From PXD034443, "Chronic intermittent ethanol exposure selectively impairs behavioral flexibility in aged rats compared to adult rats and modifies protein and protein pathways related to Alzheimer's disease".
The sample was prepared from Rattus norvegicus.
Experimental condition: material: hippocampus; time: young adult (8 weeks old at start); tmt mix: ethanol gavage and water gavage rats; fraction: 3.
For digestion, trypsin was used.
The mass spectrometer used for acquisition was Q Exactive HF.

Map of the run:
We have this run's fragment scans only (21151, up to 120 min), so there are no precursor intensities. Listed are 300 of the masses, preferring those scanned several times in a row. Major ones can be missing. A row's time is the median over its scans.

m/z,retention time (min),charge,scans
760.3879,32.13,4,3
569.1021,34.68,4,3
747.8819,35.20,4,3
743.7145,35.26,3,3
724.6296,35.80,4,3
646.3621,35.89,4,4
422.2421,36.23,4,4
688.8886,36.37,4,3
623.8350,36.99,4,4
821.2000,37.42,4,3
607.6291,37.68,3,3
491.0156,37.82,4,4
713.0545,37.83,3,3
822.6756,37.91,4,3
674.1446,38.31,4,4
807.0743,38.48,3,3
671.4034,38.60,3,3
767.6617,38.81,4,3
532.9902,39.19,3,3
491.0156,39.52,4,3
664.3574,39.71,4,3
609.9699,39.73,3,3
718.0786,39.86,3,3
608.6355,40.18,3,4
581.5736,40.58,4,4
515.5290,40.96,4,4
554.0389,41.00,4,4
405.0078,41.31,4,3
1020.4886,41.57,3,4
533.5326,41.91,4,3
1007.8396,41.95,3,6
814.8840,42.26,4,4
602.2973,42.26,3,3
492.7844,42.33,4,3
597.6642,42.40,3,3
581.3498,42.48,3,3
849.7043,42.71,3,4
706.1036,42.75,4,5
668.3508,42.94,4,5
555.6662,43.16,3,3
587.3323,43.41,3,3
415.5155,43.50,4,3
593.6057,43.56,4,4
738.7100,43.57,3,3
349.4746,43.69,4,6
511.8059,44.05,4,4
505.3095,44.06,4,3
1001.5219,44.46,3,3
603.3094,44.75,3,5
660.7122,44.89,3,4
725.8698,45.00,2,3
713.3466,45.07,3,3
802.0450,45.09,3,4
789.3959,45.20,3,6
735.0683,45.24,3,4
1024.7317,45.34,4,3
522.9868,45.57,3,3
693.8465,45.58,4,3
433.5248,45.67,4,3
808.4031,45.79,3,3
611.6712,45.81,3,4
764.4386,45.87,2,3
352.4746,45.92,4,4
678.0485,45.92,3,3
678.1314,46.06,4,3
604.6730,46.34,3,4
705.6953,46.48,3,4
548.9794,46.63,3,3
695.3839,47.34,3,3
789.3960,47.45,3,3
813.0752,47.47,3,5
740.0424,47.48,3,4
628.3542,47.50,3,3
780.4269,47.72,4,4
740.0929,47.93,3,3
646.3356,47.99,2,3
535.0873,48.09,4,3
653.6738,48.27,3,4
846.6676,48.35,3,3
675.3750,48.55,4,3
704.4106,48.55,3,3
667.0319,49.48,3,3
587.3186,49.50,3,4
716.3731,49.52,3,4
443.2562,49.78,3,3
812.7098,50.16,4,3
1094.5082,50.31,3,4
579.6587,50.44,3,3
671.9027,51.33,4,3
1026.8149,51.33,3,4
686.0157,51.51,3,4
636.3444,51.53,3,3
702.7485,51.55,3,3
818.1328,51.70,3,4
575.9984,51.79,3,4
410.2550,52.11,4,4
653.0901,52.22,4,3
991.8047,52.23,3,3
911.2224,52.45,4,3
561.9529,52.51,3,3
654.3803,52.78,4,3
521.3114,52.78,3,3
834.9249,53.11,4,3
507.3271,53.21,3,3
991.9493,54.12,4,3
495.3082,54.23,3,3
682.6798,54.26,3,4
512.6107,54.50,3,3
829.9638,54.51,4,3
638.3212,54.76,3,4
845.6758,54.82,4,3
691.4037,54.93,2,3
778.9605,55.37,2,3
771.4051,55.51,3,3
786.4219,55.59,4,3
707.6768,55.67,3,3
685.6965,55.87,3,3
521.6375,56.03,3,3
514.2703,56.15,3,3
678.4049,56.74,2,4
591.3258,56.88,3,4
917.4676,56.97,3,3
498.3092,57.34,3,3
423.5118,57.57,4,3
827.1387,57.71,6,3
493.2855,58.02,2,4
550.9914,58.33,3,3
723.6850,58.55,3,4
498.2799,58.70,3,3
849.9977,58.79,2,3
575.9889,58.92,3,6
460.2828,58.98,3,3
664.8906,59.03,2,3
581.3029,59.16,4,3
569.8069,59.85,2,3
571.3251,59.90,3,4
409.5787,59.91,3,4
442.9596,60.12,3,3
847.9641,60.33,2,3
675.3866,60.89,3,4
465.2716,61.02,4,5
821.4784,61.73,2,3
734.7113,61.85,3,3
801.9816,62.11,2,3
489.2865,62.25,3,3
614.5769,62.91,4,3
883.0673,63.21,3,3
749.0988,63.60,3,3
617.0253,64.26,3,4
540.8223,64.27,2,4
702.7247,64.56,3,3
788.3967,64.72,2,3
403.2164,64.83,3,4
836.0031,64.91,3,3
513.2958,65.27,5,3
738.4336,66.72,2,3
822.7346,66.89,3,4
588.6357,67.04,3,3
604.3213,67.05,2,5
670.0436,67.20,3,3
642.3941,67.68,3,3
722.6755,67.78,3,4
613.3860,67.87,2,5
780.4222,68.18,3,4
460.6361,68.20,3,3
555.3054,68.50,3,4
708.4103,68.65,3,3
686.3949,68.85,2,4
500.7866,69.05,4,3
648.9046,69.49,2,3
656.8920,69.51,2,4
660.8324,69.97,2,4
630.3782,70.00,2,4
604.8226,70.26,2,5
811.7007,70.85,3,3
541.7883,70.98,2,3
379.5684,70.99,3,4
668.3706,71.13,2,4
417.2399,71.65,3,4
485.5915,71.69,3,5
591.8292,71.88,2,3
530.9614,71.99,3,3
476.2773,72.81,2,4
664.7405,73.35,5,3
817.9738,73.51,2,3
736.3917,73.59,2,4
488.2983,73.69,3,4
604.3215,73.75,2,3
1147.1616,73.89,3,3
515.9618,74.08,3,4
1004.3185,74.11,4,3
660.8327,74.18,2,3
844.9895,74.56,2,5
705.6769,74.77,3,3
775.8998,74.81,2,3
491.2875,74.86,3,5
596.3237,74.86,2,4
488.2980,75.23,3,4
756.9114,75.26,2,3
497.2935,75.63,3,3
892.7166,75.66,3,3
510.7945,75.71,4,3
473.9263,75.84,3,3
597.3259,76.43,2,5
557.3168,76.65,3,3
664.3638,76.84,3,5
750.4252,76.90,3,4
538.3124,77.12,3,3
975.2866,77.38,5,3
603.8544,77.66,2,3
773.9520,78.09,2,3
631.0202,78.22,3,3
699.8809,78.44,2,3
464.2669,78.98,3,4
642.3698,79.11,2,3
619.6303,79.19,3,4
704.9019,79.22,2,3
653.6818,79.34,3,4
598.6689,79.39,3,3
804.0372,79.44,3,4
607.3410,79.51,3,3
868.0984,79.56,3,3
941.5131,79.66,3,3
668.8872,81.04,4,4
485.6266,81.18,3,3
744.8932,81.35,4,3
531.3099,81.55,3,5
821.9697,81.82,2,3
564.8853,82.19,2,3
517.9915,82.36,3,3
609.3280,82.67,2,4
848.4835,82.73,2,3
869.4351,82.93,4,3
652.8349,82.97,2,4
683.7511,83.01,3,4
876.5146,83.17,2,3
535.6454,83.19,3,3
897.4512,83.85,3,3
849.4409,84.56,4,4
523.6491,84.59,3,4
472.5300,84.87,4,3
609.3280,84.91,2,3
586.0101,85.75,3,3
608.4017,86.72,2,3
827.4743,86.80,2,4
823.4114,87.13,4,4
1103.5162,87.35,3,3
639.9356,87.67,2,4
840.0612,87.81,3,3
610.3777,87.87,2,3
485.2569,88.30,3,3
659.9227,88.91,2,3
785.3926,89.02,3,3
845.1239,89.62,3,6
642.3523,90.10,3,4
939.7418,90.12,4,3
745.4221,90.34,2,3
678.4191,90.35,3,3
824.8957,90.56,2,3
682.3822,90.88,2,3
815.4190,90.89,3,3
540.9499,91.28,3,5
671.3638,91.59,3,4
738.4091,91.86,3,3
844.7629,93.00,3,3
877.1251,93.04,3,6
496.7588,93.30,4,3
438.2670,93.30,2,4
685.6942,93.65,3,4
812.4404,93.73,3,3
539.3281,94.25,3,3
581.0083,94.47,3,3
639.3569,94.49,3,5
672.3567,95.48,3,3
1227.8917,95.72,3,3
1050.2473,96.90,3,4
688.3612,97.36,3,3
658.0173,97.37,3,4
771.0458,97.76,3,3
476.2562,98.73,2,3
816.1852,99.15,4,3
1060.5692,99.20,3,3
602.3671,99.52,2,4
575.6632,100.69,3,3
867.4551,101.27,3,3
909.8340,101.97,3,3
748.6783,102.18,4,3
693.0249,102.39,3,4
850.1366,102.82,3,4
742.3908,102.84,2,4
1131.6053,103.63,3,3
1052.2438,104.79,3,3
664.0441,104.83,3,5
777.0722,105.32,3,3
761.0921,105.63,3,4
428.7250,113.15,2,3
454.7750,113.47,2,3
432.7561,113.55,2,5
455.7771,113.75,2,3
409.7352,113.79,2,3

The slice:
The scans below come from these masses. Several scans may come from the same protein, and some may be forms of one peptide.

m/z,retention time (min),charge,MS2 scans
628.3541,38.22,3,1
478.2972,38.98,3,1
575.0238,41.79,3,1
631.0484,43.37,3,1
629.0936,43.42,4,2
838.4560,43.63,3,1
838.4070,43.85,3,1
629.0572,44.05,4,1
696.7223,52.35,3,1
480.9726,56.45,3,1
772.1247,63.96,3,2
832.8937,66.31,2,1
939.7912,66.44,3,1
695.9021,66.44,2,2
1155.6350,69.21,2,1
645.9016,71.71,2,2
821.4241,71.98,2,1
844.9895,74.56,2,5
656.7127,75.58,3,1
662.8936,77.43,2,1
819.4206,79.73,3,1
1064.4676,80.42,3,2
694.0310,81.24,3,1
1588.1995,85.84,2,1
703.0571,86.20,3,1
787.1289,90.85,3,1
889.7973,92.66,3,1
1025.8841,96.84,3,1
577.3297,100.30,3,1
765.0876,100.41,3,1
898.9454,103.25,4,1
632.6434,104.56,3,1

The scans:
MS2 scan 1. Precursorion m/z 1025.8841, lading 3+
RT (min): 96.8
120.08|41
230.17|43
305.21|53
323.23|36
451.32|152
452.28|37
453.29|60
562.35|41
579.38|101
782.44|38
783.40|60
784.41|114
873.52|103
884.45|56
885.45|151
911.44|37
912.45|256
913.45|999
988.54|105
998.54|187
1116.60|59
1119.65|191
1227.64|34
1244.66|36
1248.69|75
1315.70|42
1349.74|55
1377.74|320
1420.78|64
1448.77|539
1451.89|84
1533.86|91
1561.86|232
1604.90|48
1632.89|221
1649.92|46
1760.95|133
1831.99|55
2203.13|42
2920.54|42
Best hit: (+304.21)-RPAVYIDEEALAQAQQDFFQK(+304.21) (99%)
Protein: Laforin (Epm2a, Q91XQ2)
Peak identities: 120.08 -> imm F; 305.21 -> tag ion; 451.32 -> y1; 562.35 -> y2-NH3; 579.38 -> y2; 873.52 -> y4; 988.54 -> y5; 1116.60 -> y6; 1119.65 -> b7; 1227.64 -> y7-NH3; 1244.66 -> y7; 1248.69 -> b8; 1315.70 -> y8; 1349.74 -> a9; 1377.74 -> b9; 1420.78 -> a10; 1448.77 -> b10; 1533.86 -> a11; 1561.86 -> b11; 1604.90 -> a12; 1632.89 -> b12; 1760.95 -> b13; 1831.99 -> b14; 2203.13 -> b17

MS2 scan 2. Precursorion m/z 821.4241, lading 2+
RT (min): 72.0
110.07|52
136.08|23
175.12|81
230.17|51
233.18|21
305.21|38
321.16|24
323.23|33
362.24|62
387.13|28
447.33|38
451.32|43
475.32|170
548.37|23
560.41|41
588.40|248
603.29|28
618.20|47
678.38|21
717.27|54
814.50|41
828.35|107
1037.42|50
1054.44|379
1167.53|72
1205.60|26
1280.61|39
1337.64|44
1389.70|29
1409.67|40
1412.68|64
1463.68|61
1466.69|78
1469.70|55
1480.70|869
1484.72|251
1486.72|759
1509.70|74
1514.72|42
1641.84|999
Best hit: (+304.21)-GLIPEC(+57.02)C(+57.02)AVYR (99%)
Protein: non-specific serine/threonine protein kinase (Braf, A0A8I6AFV6)
Peak identities: 136.08 -> imm Y; 175.12 -> y1; 305.21 -> tag ion; 321.16 -> y2-NH3; 362.24 -> b1; 387.13 -> PEC(+57.02) internal; 447.33 -> a2; 475.32 -> b2; 560.41 -> a3; 588.40 -> b3; 618.20 -> PEC(+57.02)C(+57.02)A internal; 717.27 -> PEC(+57.02)C(+57.02)AV internal; 814.50 -> b5; 828.35 -> y6; 1037.42 -> y8-NH3; 1054.44 -> y8; 1167.53 -> y9; 1205.60 -> b8; 1280.61 -> y10; 1641.84 -> precursor

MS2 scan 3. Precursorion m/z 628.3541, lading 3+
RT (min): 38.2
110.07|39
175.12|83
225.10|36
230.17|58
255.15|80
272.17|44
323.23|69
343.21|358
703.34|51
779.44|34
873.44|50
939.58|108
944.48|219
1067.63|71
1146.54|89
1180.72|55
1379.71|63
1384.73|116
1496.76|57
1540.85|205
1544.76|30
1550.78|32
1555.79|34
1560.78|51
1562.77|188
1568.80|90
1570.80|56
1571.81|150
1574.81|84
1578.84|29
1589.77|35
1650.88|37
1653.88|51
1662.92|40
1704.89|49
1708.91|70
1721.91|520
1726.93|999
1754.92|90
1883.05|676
Best hit: (+304.21)-K(+304.21)SDAGISSADAPR (99%)
Protein: Leucine rich repeat neuronal 6A, isoform CRA_a (Lingo1, A6J4R0)
Peak identities: 175.12 -> y1; 255.15 -> y2-NH3; 272.17 -> y2; 343.21 -> y3; 703.34 -> y7; 873.44 -> y9; 939.58 -> b3; 944.48 -> y10; 1067.63 -> b5; 1146.54 -> y12; 1180.72 -> b6; 1540.85 -> b10; 1883.05 -> precursor

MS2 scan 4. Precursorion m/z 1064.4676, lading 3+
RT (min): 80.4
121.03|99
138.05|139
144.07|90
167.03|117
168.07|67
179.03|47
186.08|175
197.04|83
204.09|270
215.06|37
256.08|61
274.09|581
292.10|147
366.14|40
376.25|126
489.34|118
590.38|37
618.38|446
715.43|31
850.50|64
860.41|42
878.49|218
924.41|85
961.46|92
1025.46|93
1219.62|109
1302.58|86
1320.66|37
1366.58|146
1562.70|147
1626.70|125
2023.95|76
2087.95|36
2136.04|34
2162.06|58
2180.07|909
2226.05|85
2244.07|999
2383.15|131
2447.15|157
Best hit: (+304.21)-ALEPYPEDTPTEM(+15.99)TSSR with O-linked sugar of composition HexNAc1Hex1NeuAc2 (+947.323 Da) (unlocalised) (90%)
Protein: Oligodendrocyte-myelin glycoprotein (Omg, F7EYB9)
Peak identities: 138.05 -> oxonium HexNAc fragment; 144.07 -> oxonium HexNAc fragment; 168.07 -> oxonium HexNAc-2H2O; 186.08 -> oxonium HexNAc-H2O; 204.09 -> oxonium HexNAc; 274.09 -> oxonium NeuAc-H2O; 292.10 -> oxonium NeuAc; 366.14 -> oxonium HexHexNAc; 376.25 -> b1; 489.34 -> b2; 590.38 -> a3; 618.38 -> b3; 715.43 -> b4; 850.50 -> a5; 860.41 -> y8-CH4SO; 878.49 -> b5; 924.41 -> y8; 961.46 -> y9-CH4SO; 1025.46 -> y9; 1219.62 -> b8; 1302.58 -> y12-CH4SO; 1320.66 -> b9; 1366.58 -> y12; 1562.70 -> y14-CH4SO; 1626.70 -> y14; 2244.07 -> Y0; 2447.15 -> Y1

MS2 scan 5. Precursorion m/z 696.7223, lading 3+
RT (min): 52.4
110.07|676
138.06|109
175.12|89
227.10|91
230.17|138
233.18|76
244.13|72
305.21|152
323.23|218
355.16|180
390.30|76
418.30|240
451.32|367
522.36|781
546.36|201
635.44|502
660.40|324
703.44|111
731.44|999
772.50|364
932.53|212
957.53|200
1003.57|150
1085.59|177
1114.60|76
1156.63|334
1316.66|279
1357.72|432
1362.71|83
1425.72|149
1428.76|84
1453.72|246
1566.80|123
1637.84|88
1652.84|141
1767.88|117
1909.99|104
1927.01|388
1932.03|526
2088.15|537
Best hit: (+304.21)-IQNAPEQAC(+57.02)HLAK(+304.21) (99%)
Protein: 14-3-3 protein gamma (Ywhag, P61983)
Peak identities: 110.07 -> imm H; 227.10 -> PE internal; 305.21 -> tag ion; 355.16 -> PEQ internal; 390.30 -> a1; 418.30 -> b1; 451.32 -> y1; 522.36 -> y2; 546.36 -> b2; 635.44 -> y3; 660.40 -> b3; 703.44 -> a4; 731.44 -> b4; 772.50 -> y4; 932.53 -> y5; 957.53 -> b6; 1003.57 -> y6; 1085.59 -> b7; 1114.60 -> y7-NH3; 1156.63 -> b8; 1316.66 -> b9; 1357.72 -> y9; 1425.72 -> a10; 1428.76 -> y10; 1453.72 -> b10; 1566.80 -> b11; 1637.84 -> b12; 1652.84 -> y12-H2O; 2088.15 -> precursor

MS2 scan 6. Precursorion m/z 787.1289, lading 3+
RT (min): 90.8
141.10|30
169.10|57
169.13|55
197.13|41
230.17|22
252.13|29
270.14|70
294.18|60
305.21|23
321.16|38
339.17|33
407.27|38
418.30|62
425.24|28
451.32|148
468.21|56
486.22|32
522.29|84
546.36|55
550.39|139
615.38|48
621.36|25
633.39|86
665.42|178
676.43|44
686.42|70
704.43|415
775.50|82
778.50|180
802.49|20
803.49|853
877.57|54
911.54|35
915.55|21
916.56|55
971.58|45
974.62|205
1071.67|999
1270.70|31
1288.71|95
Best hit: (+304.21)-LQSAVPATSEPPVLDVK(+304.21) (99%)
Protein: Cytochrome b-c1 complex subunit Rieske, mitochondrial (Uqcrfs1, P20788)
Peak identities: 141.10 -> PA-CO internal; 169.10 -> PA internal; 169.13 -> VP-CO internal; 197.13 -> VP internal; 252.13 -> PAT-H2O internal; 270.14 -> PAT internal; 294.18 -> PPV internal; 305.21 -> tag ion; 407.27 -> PPVL internal; 418.30 -> b1; 425.24 -> PVLD internal; 451.32 -> y1; 486.22 -> PATSE internal; 522.29 -> PPVLD internal; 546.36 -> b2; 550.39 -> y2; 615.38 -> b3-H2O; 621.36 -> PPVLDV internal; 633.39 -> b3; 665.42 -> y3; 676.43 -> a4; 686.42 -> b4-H2O; 704.43 -> b4; 775.50 -> a5; 778.50 -> y4; 803.49 -> b5; 877.57 -> y5; 971.58 -> b7; 974.62 -> y6; 1071.67 -> y7; 1270.70 -> b10-H2O; 1288.71 -> b10

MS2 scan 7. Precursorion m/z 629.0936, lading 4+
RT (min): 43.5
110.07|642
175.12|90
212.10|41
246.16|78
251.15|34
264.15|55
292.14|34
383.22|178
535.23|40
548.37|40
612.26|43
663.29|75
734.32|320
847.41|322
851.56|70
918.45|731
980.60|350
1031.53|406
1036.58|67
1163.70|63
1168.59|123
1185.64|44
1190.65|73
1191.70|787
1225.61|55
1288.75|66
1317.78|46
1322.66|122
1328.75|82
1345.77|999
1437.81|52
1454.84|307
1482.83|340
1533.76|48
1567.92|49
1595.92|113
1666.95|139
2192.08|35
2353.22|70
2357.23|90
Best hit: (+304.21)-NK(+304.21)EPNPGHLAIAQC(+57.02)EAR (99%)
Protein: NAD-dependent protein deacylase sirtuin-5, mitochondrial (Sirt5, Q68FX9)
Peak identities: 110.07 -> imm H; 175.12 -> y1; 212.10 -> PN internal; 246.16 -> y2; 251.15 -> HL internal; 292.14 -> PGH internal; 535.23 -> y4; 663.29 -> y5; 734.32 -> y6; 847.41 -> y7; 851.56 -> b2; 918.45 -> y8; 980.60 -> b3; 1031.53 -> y9; 1163.70 -> a5; 1168.59 -> y10; 1191.70 -> b5; 1225.61 -> y11; 1288.75 -> b6; 1317.78 -> a7; 1322.66 -> y12; 1328.75 -> b7-NH3; 1345.77 -> b7; 1454.84 -> a8; 1482.83 -> b8; 1533.76 -> y14; 1567.92 -> a9; 1595.92 -> b9; 1666.95 -> b10

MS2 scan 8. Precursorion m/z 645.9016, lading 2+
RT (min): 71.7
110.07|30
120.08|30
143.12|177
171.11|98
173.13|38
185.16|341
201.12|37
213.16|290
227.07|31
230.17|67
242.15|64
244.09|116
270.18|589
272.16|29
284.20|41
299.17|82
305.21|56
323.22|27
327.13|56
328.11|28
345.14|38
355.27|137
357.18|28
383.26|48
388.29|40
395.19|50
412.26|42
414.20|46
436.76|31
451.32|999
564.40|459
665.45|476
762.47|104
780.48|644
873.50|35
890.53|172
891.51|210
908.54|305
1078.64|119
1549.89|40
Best hit: VLGLQDTIK(+304.21) (99%)
Protein: Paralemmin-1 (Palm, Q920Q0)
Peak identities: 143.12 -> LG-CO internal; 171.11 -> LG internal; 185.16 -> a2; 213.16 -> b2; 242.15 -> LQ internal; 244.09 -> QD internal; 270.18 -> b3; 284.20 -> LGL internal; 299.17 -> GLQ internal; 305.21 -> tag ion; 327.13 -> QDT-H2O internal; 345.14 -> QDT internal; 355.27 -> a4; 357.18 -> LQD internal; 383.26 -> b4; 412.26 -> LGLQ internal; 414.20 -> GLQD internal; 451.32 -> y1; 564.40 -> y2; 665.45 -> y3; 762.47 -> y4-H2O; 780.48 -> y4; 890.53 -> y5-H2O; 891.51 -> y5-NH3; 908.54 -> y5; 1078.64 -> y7

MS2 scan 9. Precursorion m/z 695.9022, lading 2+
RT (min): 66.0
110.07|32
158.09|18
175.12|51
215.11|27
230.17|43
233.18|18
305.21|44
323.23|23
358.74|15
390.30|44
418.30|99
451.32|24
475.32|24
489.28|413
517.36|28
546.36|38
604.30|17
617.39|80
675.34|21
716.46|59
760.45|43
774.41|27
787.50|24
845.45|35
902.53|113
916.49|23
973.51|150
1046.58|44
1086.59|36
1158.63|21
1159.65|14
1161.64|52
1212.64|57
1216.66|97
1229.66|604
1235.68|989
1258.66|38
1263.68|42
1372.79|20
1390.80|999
Best hit: (+304.21)-LGAAVADSGIGR (99%)
Protein: Serine/threonine-protein kinase WNK1 (Wnk1, Q9JIH7)
Peak identities: 158.09 -> y1-NH3; 175.12 -> y1; 215.11 -> y2-NH3; 305.21 -> tag ion; 390.30 -> a1; 418.30 -> b1; 475.32 -> b2; 489.28 -> y5; 546.36 -> b3; 604.30 -> y6; 617.39 -> b4; 675.34 -> y7; 716.46 -> b5; 774.41 -> y8; 787.50 -> b6; 845.45 -> y9; 902.53 -> b7; 916.49 -> y10; 973.51 -> y11; 1046.58 -> b9; 1390.80 -> precursor

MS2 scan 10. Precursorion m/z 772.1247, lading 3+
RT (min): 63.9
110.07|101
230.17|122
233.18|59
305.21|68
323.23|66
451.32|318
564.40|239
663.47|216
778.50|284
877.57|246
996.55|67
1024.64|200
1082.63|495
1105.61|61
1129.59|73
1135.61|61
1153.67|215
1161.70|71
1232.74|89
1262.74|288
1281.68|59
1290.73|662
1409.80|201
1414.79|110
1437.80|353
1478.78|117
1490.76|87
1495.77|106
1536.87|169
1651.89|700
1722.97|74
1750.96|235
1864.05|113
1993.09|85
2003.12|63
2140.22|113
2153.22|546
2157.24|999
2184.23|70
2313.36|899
Best hit: (+304.21)-EK(+304.21)TDAHFVDVIK(+304.21) (99%)
Protein: Adenylate cyclase type 9 (Adcy9, M0R5U4)
Peak identities: 110.07 -> imm H; 305.21 -> tag ion; 451.32 -> y1; 564.40 -> y2; 663.47 -> y3; 778.50 -> y4; 877.57 -> y5; 1024.64 -> y6; 1082.63 -> b4; 1153.67 -> b5; 1161.70 -> y7; 1232.74 -> y8; 1262.74 -> a6; 1290.73 -> b6; 1409.80 -> a7; 1437.80 -> b7; 1536.87 -> b8; 1651.89 -> b9; 1722.97 -> a10; 1750.96 -> b10; 1864.05 -> b11

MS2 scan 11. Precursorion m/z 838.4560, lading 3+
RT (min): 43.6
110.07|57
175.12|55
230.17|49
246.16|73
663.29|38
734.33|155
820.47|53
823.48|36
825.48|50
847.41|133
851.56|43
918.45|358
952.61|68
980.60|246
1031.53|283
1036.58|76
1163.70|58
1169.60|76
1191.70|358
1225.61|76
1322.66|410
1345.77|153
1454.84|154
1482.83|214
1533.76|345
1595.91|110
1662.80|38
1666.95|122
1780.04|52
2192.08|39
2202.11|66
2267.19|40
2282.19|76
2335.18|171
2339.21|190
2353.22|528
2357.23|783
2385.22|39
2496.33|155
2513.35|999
Same neutral mass as scan 7, in a different charge state and at about the same time. The peaks in common include that scan's y5, y6, y7, y8, y9, y11, y12 and y14.
Best hit: (+304.21)-NK(+304.21)EPNPGHLAIAQC(+57.02)EAR (99%)
Protein: NAD-dependent protein deacylase sirtuin-5, mitochondrial (Sirt5, Q68FX9)
Peak identities: 110.07 -> imm H; 175.12 -> y1; 246.16 -> y2; 663.29 -> y5; 734.33 -> y6; 847.41 -> y7; 851.56 -> b2; 918.45 -> y8; 952.61 -> a3; 980.60 -> b3; 1031.53 -> y9; 1163.70 -> a5; 1191.70 -> b5; 1225.61 -> y11; 1322.66 -> y12; 1345.77 -> b7; 1454.84 -> a8; 1482.83 -> b8; 1533.76 -> y14; 1595.91 -> b9; 1662.80 -> y15; 1666.95 -> b10; 1780.04 -> b11; 2513.35 -> precursor

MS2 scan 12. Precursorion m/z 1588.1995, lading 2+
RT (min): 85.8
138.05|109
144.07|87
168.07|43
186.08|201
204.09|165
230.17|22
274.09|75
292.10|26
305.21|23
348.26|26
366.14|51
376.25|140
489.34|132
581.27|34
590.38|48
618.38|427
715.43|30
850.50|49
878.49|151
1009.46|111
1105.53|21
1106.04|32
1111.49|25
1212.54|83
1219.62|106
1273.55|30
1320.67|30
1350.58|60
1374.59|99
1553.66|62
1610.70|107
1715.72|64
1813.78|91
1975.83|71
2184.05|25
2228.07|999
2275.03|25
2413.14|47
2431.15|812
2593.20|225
Best hit: (+304.21)-ALEPYPEDTPTEMTSSR with O-linked sugar of composition HexNAc1Hex1NeuAc2 (+947.323 Da); the site is not settled (90%)
Protein: Oligodendrocyte-myelin glycoprotein (Omg, F7EYB9)
Peak identities: 138.05 -> oxonium HexNAc fragment; 144.07 -> oxonium HexNAc fragment; 168.07 -> oxonium HexNAc-2H2O; 186.08 -> oxonium HexNAc-H2O; 204.09 -> oxonium HexNAc; 274.09 -> oxonium NeuAc-H2O; 292.10 -> oxonium NeuAc; 305.21 -> tag ion; 348.26 -> a1; 366.14 -> oxonium HexHexNAc; 376.25 -> b1; 489.34 -> b2; 581.27 -> y5; 590.38 -> a3; 618.38 -> b3; 715.43 -> b4; 850.50 -> a5; 878.49 -> b5; 1009.46 -> y9; 1219.62 -> b8; 1320.67 -> b9; 1350.58 -> y12; 1610.70 -> y14; 2228.07 -> Y0; 2431.15 -> Y1

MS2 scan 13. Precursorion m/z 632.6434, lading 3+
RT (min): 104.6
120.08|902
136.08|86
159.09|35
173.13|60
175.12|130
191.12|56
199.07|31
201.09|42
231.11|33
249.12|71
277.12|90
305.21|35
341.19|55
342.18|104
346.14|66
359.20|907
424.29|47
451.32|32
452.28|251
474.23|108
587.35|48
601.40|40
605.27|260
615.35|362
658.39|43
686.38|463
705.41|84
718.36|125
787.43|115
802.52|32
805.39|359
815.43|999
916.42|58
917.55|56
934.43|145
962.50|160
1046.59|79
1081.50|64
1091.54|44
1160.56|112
Best hit: (+304.21)-FYAEFESLMDPSR (99%)
Protein: Rap guanine nucleotide exchange factor 4 (Rapgef4, A0A8I6A857)
Peak identities: 120.08 -> imm F; 136.08 -> imm Y; 175.12 -> y1; 201.09 -> AE internal; 249.12 -> EF-CO internal; 277.12 -> EF internal; 305.21 -> tag ion; 341.19 -> y3-H2O; 342.18 -> y3-NH3; 359.20 -> y3; 424.29 -> a1; 452.28 -> b1; 474.23 -> y4; 587.35 -> a2; 605.27 -> y5; 615.35 -> b2; 658.39 -> a3; 686.38 -> b3; 718.36 -> y6; 787.43 -> a4; 805.39 -> y7; 815.43 -> b4; 916.42 -> y8-H2O; 934.43 -> y8; 962.50 -> b5; 1081.50 -> y9; 1091.54 -> b6; 1160.56 -> b7-H2O

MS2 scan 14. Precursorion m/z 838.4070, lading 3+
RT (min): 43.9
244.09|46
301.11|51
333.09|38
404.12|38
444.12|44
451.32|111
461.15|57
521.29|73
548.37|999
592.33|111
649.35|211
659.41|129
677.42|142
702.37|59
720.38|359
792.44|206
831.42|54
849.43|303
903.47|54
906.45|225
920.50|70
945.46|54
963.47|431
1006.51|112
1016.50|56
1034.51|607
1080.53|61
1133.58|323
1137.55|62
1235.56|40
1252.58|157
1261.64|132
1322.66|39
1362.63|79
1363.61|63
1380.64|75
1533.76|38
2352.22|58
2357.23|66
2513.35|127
Best hit: (+304.21)-SEAGAEGGAVQN(+0.98)GC(+57.02)QDEPK(+304.21) (99%)
Protein: Adenylate cyclase type 9 (Adcy9, M0R5U4)
Peak identities: 244.09 -> QN(+0.98) internal; 301.11 -> QN(+0.98)G internal; 333.09 -> N(+0.98)GC(+57.02) internal; 404.12 -> C(+57.02)QD internal; 451.32 -> y1; 461.15 -> QN(+0.98)GC(+57.02) internal; 521.29 -> b2; 548.37 -> y2; 592.33 -> b3; 649.35 -> b4; 659.41 -> y3-H2O; 677.42 -> y3; 702.37 -> b5-H2O; 720.38 -> b5; 792.44 -> y4; 831.42 -> b6-H2O; 849.43 -> b6; 903.47 -> y5-NH3; 906.45 -> b7; 920.50 -> y5; 945.46 -> b8-H2O; 963.47 -> b8; 1006.51 -> a9; 1016.50 -> b9-H2O; 1034.51 -> b9; 1080.53 -> y6; 1133.58 -> b10; 1137.55 -> y7; 1235.56 -> y8-NH3; 1252.58 -> y8; 1261.64 -> b11; 1362.63 -> y9-H2O; 1363.61 -> y9-NH3; 1380.64 -> y9

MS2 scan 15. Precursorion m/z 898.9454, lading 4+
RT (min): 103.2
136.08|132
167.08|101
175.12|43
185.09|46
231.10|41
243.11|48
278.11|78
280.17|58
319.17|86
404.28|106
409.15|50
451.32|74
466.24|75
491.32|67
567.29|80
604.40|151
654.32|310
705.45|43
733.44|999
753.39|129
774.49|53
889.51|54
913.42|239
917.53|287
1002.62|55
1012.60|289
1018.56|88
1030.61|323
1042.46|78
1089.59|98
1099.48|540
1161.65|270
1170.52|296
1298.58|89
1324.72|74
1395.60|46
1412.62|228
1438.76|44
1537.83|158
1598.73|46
Best hit: (+304.21)-VSLEPSIMYNVTELNSVNQAGEC(+57.02)VSTFGSR (99%)
Protein: Trafficking protein particle complex subunit 13 (Trappc13, Q5M887)
Peak identities: 136.08 -> imm Y; 167.08 -> PS-H2O internal; 175.12 -> y1; 185.09 -> PS internal; 231.10 -> TE internal; 243.11 -> NQ internal; 278.11 -> YN internal; 319.17 -> y3; 404.28 -> b1; 409.15 -> MYN internal; 466.24 -> y4; 491.32 -> b2; 567.29 -> y5; 604.40 -> b3; 654.32 -> y6; 705.45 -> a4; 733.44 -> b4; 753.39 -> y7; 913.42 -> y8; 917.53 -> b6; 1002.62 -> a7; 1012.60 -> b7-H2O; 1030.61 -> b7; 1042.46 -> y9; 1099.48 -> y10; 1161.65 -> b8; 1170.52 -> y11; 1298.58 -> y12; 1324.72 -> b9; 1395.60 -> y13-NH3; 1412.62 -> y13; 1438.76 -> b10; 1537.83 -> b11; 1598.73 -> y15
Another precursor seems to contribute: (+304.21)-WLGLDEAC(+57.02)QLAQFEEM(+15.99)K(+304.21) (3+, m/z 898.13): 451.32 -> y1; 774.49 -> b4; 889.51 -> b5; 1018.56 -> b6; 1089.59 -> b7

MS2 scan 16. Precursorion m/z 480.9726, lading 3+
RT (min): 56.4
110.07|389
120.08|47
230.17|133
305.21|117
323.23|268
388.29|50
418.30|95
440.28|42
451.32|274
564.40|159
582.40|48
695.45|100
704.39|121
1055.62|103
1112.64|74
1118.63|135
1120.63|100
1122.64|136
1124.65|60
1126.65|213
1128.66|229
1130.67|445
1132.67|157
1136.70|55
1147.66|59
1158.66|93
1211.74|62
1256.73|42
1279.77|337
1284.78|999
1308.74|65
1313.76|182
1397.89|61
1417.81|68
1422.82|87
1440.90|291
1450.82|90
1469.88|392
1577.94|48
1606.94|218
Best hit: none found

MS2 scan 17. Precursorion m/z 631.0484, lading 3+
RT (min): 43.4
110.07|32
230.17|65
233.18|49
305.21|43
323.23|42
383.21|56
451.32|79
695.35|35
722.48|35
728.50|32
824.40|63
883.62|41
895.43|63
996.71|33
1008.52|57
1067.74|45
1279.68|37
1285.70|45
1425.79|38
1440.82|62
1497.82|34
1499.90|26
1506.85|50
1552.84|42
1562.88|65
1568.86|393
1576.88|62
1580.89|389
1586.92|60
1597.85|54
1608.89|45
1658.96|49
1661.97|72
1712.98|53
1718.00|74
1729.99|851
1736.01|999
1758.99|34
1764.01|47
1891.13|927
Best hit: (+304.21)-SSSEEALK(+304.21)K(+304.21) (90%)
Protein: Anamorsin (Ciapin1, Q5XID1)
Peak identities: 305.21 -> tag ion; 451.32 -> y1; 695.35 -> b4; 824.40 -> b5; 883.62 -> y2; 895.43 -> b6; 996.71 -> y3; 1008.52 -> b7; 1067.74 -> y4; 1440.82 -> b8; 1499.90 -> y8; 1891.13 -> precursor

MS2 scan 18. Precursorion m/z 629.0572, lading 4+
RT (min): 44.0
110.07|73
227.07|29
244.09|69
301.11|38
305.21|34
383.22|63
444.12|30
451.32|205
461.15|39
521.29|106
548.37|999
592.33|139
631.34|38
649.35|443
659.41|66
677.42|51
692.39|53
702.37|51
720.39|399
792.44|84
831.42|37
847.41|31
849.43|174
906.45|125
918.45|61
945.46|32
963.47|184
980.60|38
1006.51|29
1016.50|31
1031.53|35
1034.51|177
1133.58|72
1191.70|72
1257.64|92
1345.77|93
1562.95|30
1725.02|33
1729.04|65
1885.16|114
The same neutral mass as scan 14, at another charge and at about the same time. The peaks in common include that scan's b7, b8, b9, b10, y1, y2, y3 and y4.
Best hit: (+304.21)-SEAGAEGGAVQN(+0.98)GC(+57.02)QDEPK(+304.21) (80%)
Protein: Adenylate cyclase type 9 (Adcy9, M0R5U4), if the peptide is right
Peak identities: 244.09 -> QN(+0.98) internal; 301.11 -> QN(+0.98)G internal; 305.21 -> tag ion; 451.32 -> y1; 461.15 -> QN(+0.98)GC(+57.02) internal; 521.29 -> b2; 548.37 -> y2; 592.33 -> b3; 631.34 -> b4-H2O; 649.35 -> b4; 659.41 -> y3-H2O; 677.42 -> y3; 692.39 -> a5; 702.37 -> b5-H2O; 720.39 -> b5; 792.44 -> y4; 831.42 -> b6-H2O; 849.43 -> b6; 906.45 -> b7; 945.46 -> b8-H2O; 963.47 -> b8; 1006.51 -> a9; 1016.50 -> b9-H2O; 1034.51 -> b9; 1133.58 -> b10

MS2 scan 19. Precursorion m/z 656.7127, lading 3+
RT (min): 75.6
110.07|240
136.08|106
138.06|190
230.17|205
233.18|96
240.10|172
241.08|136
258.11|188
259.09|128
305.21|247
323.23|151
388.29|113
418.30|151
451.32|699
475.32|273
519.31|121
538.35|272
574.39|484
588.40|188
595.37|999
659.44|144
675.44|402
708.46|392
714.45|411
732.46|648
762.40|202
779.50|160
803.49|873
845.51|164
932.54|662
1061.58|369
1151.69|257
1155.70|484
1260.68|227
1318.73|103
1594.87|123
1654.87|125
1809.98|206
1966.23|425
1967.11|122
Best hit: (+304.21)-LGVTGAEEQALGSK(+304.21) (99%)
Protein: STE20-like serine/threonine-protein kinase (Slk, O08815)
Peak identities: 240.10 -> EQ-H2O internal; 241.08 -> EE-H2O internal; 258.11 -> EQ internal; 259.09 -> EE internal; 305.21 -> tag ion; 418.30 -> b1; 451.32 -> y1; 475.32 -> b2; 538.35 -> y2; 574.39 -> b3; 595.37 -> y3; 675.44 -> b4; 708.46 -> y4; 714.45 -> b5-H2O; 732.46 -> b5; 779.50 -> y5; 803.49 -> b6; 932.54 -> b7; 1061.58 -> b8; 1260.68 -> b10

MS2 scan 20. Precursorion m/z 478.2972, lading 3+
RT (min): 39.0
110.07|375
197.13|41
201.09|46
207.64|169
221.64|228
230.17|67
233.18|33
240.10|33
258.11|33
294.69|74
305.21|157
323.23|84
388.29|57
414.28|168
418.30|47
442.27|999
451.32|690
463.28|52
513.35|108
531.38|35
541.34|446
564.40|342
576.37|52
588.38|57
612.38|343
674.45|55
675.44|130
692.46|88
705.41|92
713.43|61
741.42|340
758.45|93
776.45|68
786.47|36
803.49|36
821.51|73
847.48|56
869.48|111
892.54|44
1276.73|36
Best hit: (+304.21)-HVAEQLK(+304.21) (99%)
Protein: Adenylate cyclase type 9 (Adcy9, M0R5U4)
Peak identities: 110.07 -> imm H; 201.09 -> AE internal; 221.64 -> b1²⁺; 240.10 -> EQ-H2O internal; 258.11 -> EQ internal; 305.21 -> tag ion; 414.28 -> a1; 442.27 -> b1; 451.32 -> y1; 513.35 -> a2; 541.34 -> b2; 564.40 -> y2; 612.38 -> b3; 674.45 -> y3-H2O; 675.44 -> y3-NH3; 692.46 -> y3; 713.43 -> a4; 741.42 -> b4; 803.49 -> y4-H2O; 821.51 -> y4; 869.48 -> b5; 892.54 -> y5

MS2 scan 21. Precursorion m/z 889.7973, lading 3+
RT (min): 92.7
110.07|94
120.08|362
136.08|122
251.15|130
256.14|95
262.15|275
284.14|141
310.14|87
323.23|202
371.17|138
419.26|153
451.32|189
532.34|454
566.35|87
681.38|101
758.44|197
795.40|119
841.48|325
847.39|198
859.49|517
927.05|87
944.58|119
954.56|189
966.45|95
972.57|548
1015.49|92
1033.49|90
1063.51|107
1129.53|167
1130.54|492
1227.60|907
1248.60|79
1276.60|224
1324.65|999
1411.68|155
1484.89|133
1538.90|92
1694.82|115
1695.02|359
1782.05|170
Best hit: no confident match

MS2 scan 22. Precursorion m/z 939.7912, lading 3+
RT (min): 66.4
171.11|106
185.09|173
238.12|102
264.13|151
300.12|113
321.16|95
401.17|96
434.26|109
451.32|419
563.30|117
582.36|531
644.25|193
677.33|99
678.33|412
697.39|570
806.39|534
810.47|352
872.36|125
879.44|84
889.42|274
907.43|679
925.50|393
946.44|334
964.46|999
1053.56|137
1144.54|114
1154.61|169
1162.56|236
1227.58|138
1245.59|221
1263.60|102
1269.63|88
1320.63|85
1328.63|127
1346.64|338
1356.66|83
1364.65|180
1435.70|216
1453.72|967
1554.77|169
Best hit: (+304.21)-EEN(+0.98)QTGPTTTPSDTQDLDMK(+304.21) (99%)
Protein: Paralemmin-1 (Palm, Q920Q0)
Peak identities: 185.09 -> PS internal; 300.12 -> PSD internal; 401.17 -> TPSD internal; 434.26 -> b1; 451.32 -> y1; 563.30 -> b2; 582.36 -> y2; 644.25 -> PSDTQD internal; 678.33 -> b3; 697.39 -> y3; 806.39 -> b4; 810.47 -> y4; 879.44 -> a5; 889.42 -> b5-H2O; 907.43 -> b5; 925.50 -> y5; 946.44 -> b6-H2O; 964.46 -> b6; 1053.56 -> y6; 1144.54 -> b8-H2O; 1154.61 -> y7; 1162.56 -> b8; 1245.59 -> b9-H2O; 1263.60 -> b9; 1269.63 -> y8; 1346.64 -> b10-H2O; 1356.66 -> y9; 1364.65 -> b10; 1435.70 -> y10-H2O; 1453.72 -> y10; 1554.77 -> y11

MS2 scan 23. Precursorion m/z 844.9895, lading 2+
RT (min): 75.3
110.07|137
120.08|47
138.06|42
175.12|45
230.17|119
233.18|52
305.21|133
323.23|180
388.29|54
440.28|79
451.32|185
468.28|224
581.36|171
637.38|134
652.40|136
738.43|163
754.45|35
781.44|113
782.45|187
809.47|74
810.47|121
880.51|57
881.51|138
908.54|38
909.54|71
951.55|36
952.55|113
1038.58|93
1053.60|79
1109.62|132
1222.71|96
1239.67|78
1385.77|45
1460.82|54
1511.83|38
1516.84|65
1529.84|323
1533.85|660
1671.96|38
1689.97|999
Best hit: (+304.21)-YLAEVATGEK(+304.21) (99%)
Protein: 14-3-3 protein gamma (Ywhag, P61983)
Peak identities: 305.21 -> tag ion; 440.28 -> a1; 451.32 -> y1; 468.28 -> b1; 581.36 -> b2; 637.38 -> y3; 652.40 -> b3; 738.43 -> y4; 781.44 -> b4; 809.47 -> y5; 880.51 -> b5; 908.54 -> y6; 951.55 -> b6; 1109.62 -> b8

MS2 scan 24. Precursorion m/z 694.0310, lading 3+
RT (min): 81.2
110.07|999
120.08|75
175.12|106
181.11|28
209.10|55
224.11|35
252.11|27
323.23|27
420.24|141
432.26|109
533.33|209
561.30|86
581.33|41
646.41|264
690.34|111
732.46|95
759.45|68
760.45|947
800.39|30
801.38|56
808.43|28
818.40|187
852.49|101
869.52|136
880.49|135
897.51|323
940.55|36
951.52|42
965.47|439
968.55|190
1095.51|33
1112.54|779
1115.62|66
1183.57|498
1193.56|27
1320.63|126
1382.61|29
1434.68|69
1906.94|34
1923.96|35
Best hit: (+304.21)-DLLNHAFFQEETGVR (99%)
Protein: Serine/threonine-protein kinase WNK1 (Wnk1, Q9JIH7)
Peak identities: 110.07 -> imm H; 120.08 -> imm F; 175.12 -> y1; 181.11 -> HA-CO internal; 209.10 -> HA internal; 224.11 -> NH-CO internal; 252.11 -> NH internal; 420.24 -> b1; 432.26 -> y4; 533.33 -> b2; 561.30 -> y5; 646.41 -> b3; 690.34 -> y6; 732.46 -> a4; 760.45 -> b4; 800.39 -> y7-H2O; 801.38 -> y7-NH3; 818.40 -> y7; 869.52 -> a5; 880.49 -> b5-NH3; 897.51 -> b5; 940.55 -> a6; 951.52 -> b6-NH3; 965.47 -> y8; 968.55 -> b6; 1095.51 -> y9-NH3; 1112.54 -> y9; 1115.62 -> b7; 1183.57 -> y10; 1320.63 -> y11; 1434.68 -> y12

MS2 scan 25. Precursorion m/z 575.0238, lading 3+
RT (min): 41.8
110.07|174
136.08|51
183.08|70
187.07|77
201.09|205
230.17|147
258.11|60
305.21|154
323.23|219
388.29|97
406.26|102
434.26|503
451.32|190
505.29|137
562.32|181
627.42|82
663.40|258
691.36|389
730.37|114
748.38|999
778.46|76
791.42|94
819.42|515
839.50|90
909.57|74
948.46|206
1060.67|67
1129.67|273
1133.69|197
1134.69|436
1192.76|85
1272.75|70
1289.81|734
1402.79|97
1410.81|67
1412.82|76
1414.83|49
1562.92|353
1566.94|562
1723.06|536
Best hit: (+304.21)-EPPK(+304.21)PDK(+304.21) (95%)
Protein: NCK-associated protein 5-like (Nckap5l, A0A0G2K5W1)
Peak identities: 305.21 -> tag ion; 406.26 -> a1; 434.26 -> b1; 451.32 -> y1; 627.42 -> PPK(+304.21) internal; 663.40 -> y3; 839.50 -> PPK(+304.21)PD internal; 1060.67 -> b4; 1192.76 -> y5; 1272.75 -> b6; 1289.81 -> y6; 1723.06 -> precursor

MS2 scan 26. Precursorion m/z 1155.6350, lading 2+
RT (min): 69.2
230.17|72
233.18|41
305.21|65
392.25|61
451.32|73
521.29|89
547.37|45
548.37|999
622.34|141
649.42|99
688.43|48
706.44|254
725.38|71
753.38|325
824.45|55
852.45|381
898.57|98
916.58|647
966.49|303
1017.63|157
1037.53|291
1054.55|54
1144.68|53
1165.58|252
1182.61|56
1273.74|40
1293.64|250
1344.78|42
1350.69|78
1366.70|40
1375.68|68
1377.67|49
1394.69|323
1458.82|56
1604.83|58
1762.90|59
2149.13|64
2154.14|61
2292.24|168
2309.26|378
Best hit: (+304.21)-SETMVNAQQTPLGTPK(+304.21) (99%)
Protein: Paralemmin-1 (Palm, Q920Q0)
Peak identities: 305.21 -> tag ion; 392.25 -> b1; 451.32 -> y1; 521.29 -> b2; 548.37 -> y2; 622.34 -> b3; 649.42 -> y3; 688.43 -> y4-H2O; 706.44 -> y4; 725.38 -> a4; 753.38 -> b4; 824.45 -> a5; 852.45 -> b5; 898.57 -> y6-H2O; 916.58 -> y6; 966.49 -> b6; 1017.63 -> y7; 1037.53 -> b7; 1165.58 -> b8; 1273.74 -> y9; 1293.64 -> b9; 1344.78 -> y10; 1366.70 -> a10; 1377.67 -> b10-NH3; 1394.69 -> b10; 1458.82 -> y11; 1604.83 -> b12; 1762.90 -> b14

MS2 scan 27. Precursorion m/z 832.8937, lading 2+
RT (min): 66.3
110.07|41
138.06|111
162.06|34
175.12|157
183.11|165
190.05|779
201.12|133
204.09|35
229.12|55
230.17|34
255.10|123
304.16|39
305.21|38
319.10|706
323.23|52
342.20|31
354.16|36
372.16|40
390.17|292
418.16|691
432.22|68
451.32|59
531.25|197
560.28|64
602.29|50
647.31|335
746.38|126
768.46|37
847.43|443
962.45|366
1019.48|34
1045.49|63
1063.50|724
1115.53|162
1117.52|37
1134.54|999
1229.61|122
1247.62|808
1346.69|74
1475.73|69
Best hit: (+42.01)-M(+15.99)EVLATDTVSQQER (99%)
Protein: Paralemmin-1 (Palm, Q920Q0)
Peak identities: 162.06 -> a1; 175.12 -> y1; 183.11 -> TV-H2O internal; 190.05 -> b1; 201.12 -> TV internal; 229.12 -> EV internal; 255.10 -> b2-CH4SO; 304.16 -> y2; 319.10 -> b2; 342.20 -> EVL internal; 354.16 -> b3-CH4SO; 390.17 -> a3; 418.16 -> b3; 432.22 -> y3; 531.25 -> b4; 560.28 -> y4; 602.29 -> b5; 647.31 -> y5; 746.38 -> y6; 847.43 -> y7; 962.45 -> y8; 1045.49 -> y9-H2O; 1063.50 -> y9; 1117.52 -> y10-NH3; 1134.54 -> y10; 1229.61 -> y11-H2O; 1247.62 -> y11; 1346.69 -> y12; 1475.73 -> y13

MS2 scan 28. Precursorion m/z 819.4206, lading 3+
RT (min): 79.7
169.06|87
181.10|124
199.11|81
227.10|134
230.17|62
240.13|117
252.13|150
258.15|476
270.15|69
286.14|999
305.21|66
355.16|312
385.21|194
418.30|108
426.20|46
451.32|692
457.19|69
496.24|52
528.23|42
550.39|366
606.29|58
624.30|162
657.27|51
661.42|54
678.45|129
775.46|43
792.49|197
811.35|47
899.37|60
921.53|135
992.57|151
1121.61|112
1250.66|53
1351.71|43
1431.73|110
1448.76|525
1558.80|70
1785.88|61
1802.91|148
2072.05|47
Best hit: (+42.01)-SGVVPTAPEQPTEEAENQVK(+304.21) (99%)
Protein: Phospholipid scramblase (Plscr4, A0ABK0M2G4)
Peak identities: 169.06 -> b2-H2O; 181.10 -> PT-H2O internal; 199.11 -> PT internal; 227.10 -> PE internal; 252.13 -> PTA-H2O internal; 258.15 -> a3; 270.15 -> PTA internal; 286.14 -> b3; 305.21 -> tag ion; 355.16 -> PEQ internal; 385.21 -> b4; 426.20 -> APEQ internal; 451.32 -> y1; 457.19 -> PTEE internal; 496.24 -> PTAPE internal; 528.23 -> PTEEA internal; 550.39 -> y2; 624.30 -> PTAPEQ internal; 657.27 -> PTEEAE internal; 661.42 -> y3-NH3; 678.45 -> y3; 775.46 -> y4-NH3; 792.49 -> y4; 921.53 -> y5; 992.57 -> y6; 1121.61 -> y7; 1250.66 -> y8; 1351.71 -> y9; 1431.73 -> y10-NH3; 1448.76 -> y10; 1558.80 -> y11-H2O; 1785.88 -> y13-NH3; 1802.91 -> y13; 2072.05 -> y16

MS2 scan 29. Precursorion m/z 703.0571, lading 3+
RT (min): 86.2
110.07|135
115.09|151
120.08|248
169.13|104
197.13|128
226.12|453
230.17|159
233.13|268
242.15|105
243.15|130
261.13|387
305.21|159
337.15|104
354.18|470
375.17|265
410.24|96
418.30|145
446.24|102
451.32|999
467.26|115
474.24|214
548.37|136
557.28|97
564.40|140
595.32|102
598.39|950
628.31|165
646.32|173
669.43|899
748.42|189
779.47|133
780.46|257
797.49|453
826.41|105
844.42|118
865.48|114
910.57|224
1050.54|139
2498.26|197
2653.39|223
Best hit: M(+15.99)LNVTAPTPQQLQAFK(+304.21) (99%)
Protein: non-specific serine/threonine protein kinase (Braf, A0A8I6AFV6)
Peak identities: 120.08 -> imm F; 197.13 -> b2-CH4SO; 226.12 -> PQ internal; 233.13 -> a2; 242.15 -> QL internal; 261.13 -> b2; 305.21 -> tag ion; 354.18 -> PQQ internal; 375.17 -> b3; 410.24 -> b4-CH4SO; 446.24 -> a4; 451.32 -> y1; 467.26 -> PQQL internal; 474.24 -> b4; 557.28 -> b5-H2O; 595.32 -> PQQLQ internal; 598.39 -> y2; 628.31 -> b6-H2O; 646.32 -> b6; 669.43 -> y3; 779.47 -> y4-H2O; 780.46 -> y4-NH3; 797.49 -> y4; 826.41 -> b8-H2O; 844.42 -> b8; 910.57 -> y5

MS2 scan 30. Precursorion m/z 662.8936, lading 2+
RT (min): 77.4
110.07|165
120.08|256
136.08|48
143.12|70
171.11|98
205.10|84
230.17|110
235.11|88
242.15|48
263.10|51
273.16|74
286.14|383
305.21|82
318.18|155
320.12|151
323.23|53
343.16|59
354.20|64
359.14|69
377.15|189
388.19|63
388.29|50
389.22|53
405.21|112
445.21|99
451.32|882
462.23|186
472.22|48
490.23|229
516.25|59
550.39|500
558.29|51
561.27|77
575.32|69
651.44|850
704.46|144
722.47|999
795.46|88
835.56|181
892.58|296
Best hit: IGDFGLATVK(+304.21) (99%)
Protein: non-specific serine/threonine protein kinase (Braf, A0A8I6AFV6) (or a close relative)
Peak identities: 120.08 -> imm F; 143.12 -> a2; 171.11 -> b2; 205.10 -> FG internal; 235.11 -> DF-CO internal; 242.15 -> GLA internal; 263.10 -> DF internal; 286.14 -> b3; 305.21 -> tag ion; 318.18 -> FGL internal; 320.12 -> GDF internal; 377.15 -> GDFG internal; 389.22 -> FGLA internal; 451.32 -> y1; 462.23 -> a5; 472.22 -> b5-H2O; 490.23 -> b5; 550.39 -> y2; 651.44 -> y3; 704.46 -> y4-H2O; 722.47 -> y4; 835.56 -> y5; 892.58 -> y6

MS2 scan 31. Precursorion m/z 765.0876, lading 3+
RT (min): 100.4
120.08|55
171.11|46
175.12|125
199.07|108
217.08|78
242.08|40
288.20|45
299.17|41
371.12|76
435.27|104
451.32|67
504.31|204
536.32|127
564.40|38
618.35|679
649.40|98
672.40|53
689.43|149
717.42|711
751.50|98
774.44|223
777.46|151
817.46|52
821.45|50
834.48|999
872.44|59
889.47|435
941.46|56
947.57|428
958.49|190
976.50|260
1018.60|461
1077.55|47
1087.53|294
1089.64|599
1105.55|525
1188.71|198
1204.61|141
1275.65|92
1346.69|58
Best hit: (+304.21)-AQNVGDSEVAAIGQLTFLR (99%)
Protein: F-box and leucine-rich repeat protein 18 (Fbxl18, D3ZU50)
Peak identities: 120.08 -> imm F; 171.11 -> VA internal; 175.12 -> y1; 199.07 -> SE-H2O internal; 217.08 -> SE internal; 288.20 -> y2; 435.27 -> y3; 504.31 -> b2; 536.32 -> y4; 618.35 -> b3; 649.40 -> y5; 689.43 -> a4; 717.42 -> b4; 774.44 -> b5; 777.46 -> y6; 817.46 -> y7-NH3; 834.48 -> y7; 872.44 -> b6-NH3; 889.47 -> b6; 947.57 -> y8; 958.49 -> b7-H2O; 976.50 -> b7; 1018.60 -> y9; 1077.55 -> a8; 1087.53 -> b8-H2O; 1089.64 -> y10; 1105.55 -> b8; 1188.71 -> y11; 1204.61 -> b9; 1275.65 -> b10; 1346.69 -> b11

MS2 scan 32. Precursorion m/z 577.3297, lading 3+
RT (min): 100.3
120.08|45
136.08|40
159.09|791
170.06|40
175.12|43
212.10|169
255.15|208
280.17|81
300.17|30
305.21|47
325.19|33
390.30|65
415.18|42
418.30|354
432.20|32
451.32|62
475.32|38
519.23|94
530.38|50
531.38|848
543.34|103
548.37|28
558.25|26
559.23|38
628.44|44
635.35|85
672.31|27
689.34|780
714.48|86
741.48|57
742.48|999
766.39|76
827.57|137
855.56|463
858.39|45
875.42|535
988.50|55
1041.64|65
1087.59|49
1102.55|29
Best hit: (+304.21)-ILPNIWLGSC(+57.02)PR (99%)
Protein: Laforin (Epm2a, Q91XQ2)
Peak identities: 159.09 -> imm W; 175.12 -> y1; 212.10 -> PN internal; 255.15 -> y2-NH3; 300.17 -> IW internal; 305.21 -> tag ion; 325.19 -> LPN internal; 390.30 -> a1; 415.18 -> y3-NH3; 418.30 -> b1; 432.20 -> y3; 519.23 -> y4; 531.38 -> b2; 558.25 -> y5-H2O; 559.23 -> y5-NH3; 628.44 -> b3; 672.31 -> y6-NH3; 689.34 -> y6; 714.48 -> a4; 742.48 -> b4; 827.57 -> a5; 855.56 -> b5; 858.39 -> y7-NH3; 875.42 -> y7; 988.50 -> y8; 1041.64 -> b6; 1102.55 -> y9

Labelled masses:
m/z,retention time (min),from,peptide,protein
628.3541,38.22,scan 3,(+304.21)-K(+304.21)SDAGISSADAPR,Lingo1
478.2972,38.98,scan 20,(+304.21)-HVAEQLK(+304.21),Adcy9
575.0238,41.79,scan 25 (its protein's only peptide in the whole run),(+304.21)-EPPK(+304.21)PDK(+304.21),Nckap5l (rests on one peptide)
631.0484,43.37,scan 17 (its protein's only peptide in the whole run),(+304.21)-SSSEEALK(+304.21)K(+304.21),Ciapin1 (rests on one peptide)
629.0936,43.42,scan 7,(+304.21)-NK(+304.21)EPNPGHLAIAQC(+57.02)EAR,Sirt5
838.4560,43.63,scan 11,(+304.21)-NK(+304.21)EPNPGHLAIAQC(+57.02)EAR,Sirt5
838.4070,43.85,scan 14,(+304.21)-SEAGAEGGAVQN(+0.98)GC(+57.02)QDEPK(+304.21),Adcy9
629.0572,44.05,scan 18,(+304.21)-SEAGAEGGAVQN(+0.98)GC(+57.02)QDEPK(+304.21) (uncertain),"Adcy9, if the peptide is right"
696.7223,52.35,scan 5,(+304.21)-IQNAPEQAC(+57.02)HLAK(+304.21),Ywhag
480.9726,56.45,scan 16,no label,-
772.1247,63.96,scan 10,(+304.21)-EK(+304.21)TDAHFVDVIK(+304.21),Adcy9
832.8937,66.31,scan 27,(+42.01)-M(+15.99)EVLATDTVSQQER,Palm
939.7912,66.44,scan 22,(+304.21)-EEN(+0.98)QTGPTTTPSDTQDLDMK(+304.21),Palm
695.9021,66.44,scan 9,(+304.21)-LGAAVADSGIGR,Wnk1
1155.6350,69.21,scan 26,(+304.21)-SETMVNAQQTPLGTPK(+304.21),Palm
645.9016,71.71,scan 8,VLGLQDTIK(+304.21),Palm
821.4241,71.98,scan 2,(+304.21)-GLIPEC(+57.02)C(+57.02)AVYR,Braf
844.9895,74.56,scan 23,(+304.21)-YLAEVATGEK(+304.21),Ywhag
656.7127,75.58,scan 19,(+304.21)-LGVTGAEEQALGSK(+304.21),Slk
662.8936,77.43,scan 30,IGDFGLATVK(+304.21),Braf (or a close relative)
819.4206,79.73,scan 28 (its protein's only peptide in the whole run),(+42.01)-SGVVPTAPEQPTEEAENQVK(+304.21),Plscr4 (rests on one peptide)
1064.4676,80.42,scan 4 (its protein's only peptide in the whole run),(+304.21)-ALEPYPEDTPTEM(+15.99)TSSR with O-linked sugar of composition HexNAc1Hex1NeuAc2 (+947.323 Da) (unlocalised),Omg (rests on one peptide)
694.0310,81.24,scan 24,(+304.21)-DLLNHAFFQEETGVR,Wnk1
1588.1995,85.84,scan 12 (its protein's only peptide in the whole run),"(+304.21)-ALEPYPEDTPTEMTSSR, carrying O-linked sugar of composition HexNAc1Hex1NeuAc2 (+947.323 Da) at an undetermined site",Omg (rests on one peptide)
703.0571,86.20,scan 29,M(+15.99)LNVTAPTPQQLQAFK(+304.21),Braf
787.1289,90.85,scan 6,(+304.21)-LQSAVPATSEPPVLDVK(+304.21),Uqcrfs1
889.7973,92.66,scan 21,no label,-
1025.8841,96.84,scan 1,(+304.21)-RPAVYIDEEALAQAQQDFFQK(+304.21),Epm2a
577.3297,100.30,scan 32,(+304.21)-ILPNIWLGSC(+57.02)PR,Epm2a
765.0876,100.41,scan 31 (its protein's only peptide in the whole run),(+304.21)-AQNVGDSEVAAIGQLTFLR,Fbxl18 (rests on one peptide)
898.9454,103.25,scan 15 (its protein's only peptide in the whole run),(+304.21)-VSLEPSIMYNVTELNSVNQAGEC(+57.02)VSTFGSR,Trappc13 (rests on one peptide)
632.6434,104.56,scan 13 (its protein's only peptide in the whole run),(+304.21)-FYAEFESLMDPSR,Rapgef4 (rests on one peptide)

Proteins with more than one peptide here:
- Scans 1 and 32: 2 peptides of Laforin (Epm2a, Q91XQ2). These scans cover residues 160-171 and 300-320 of its 331 residues.
- Scans 2, 29 and 30: 3 peptides of non-specific serine/threonine protein kinase (Braf, A0A8I6AFV6). These scans cover residues 205-215, 514-529 and 622-631 of its 804 residues. 1 of the peptides could also come from a close relative.
- Scans 5 and 23: 2 peptides of 14-3-3 protein gamma (Ywhag, P61983). These scans cover residues 133-142 and 186-198 of its 247 residues.
- Scans 8, 22, 26 and 27: 4 peptides of Paralemmin-1 (Palm, Q920Q0). These scans cover residues 1-14, 132-147, 316-324 and 354-373 of its 383 residues.
- Scans 9 and 24: 2 peptides of Serine/threonine-protein kinase WNK1 (Wnk1, Q9JIH7). These scans cover residues 37-48 and 472-486 of its 2126 residues.
- Scans 10, 14 and 20: 3 peptides of Adenylate cyclase type 9 (Adcy9, M0R5U4). These scans cover residues 641-659, 741-752 and 1059-1065 of its 1373 residues. Scan 18 may belong here too.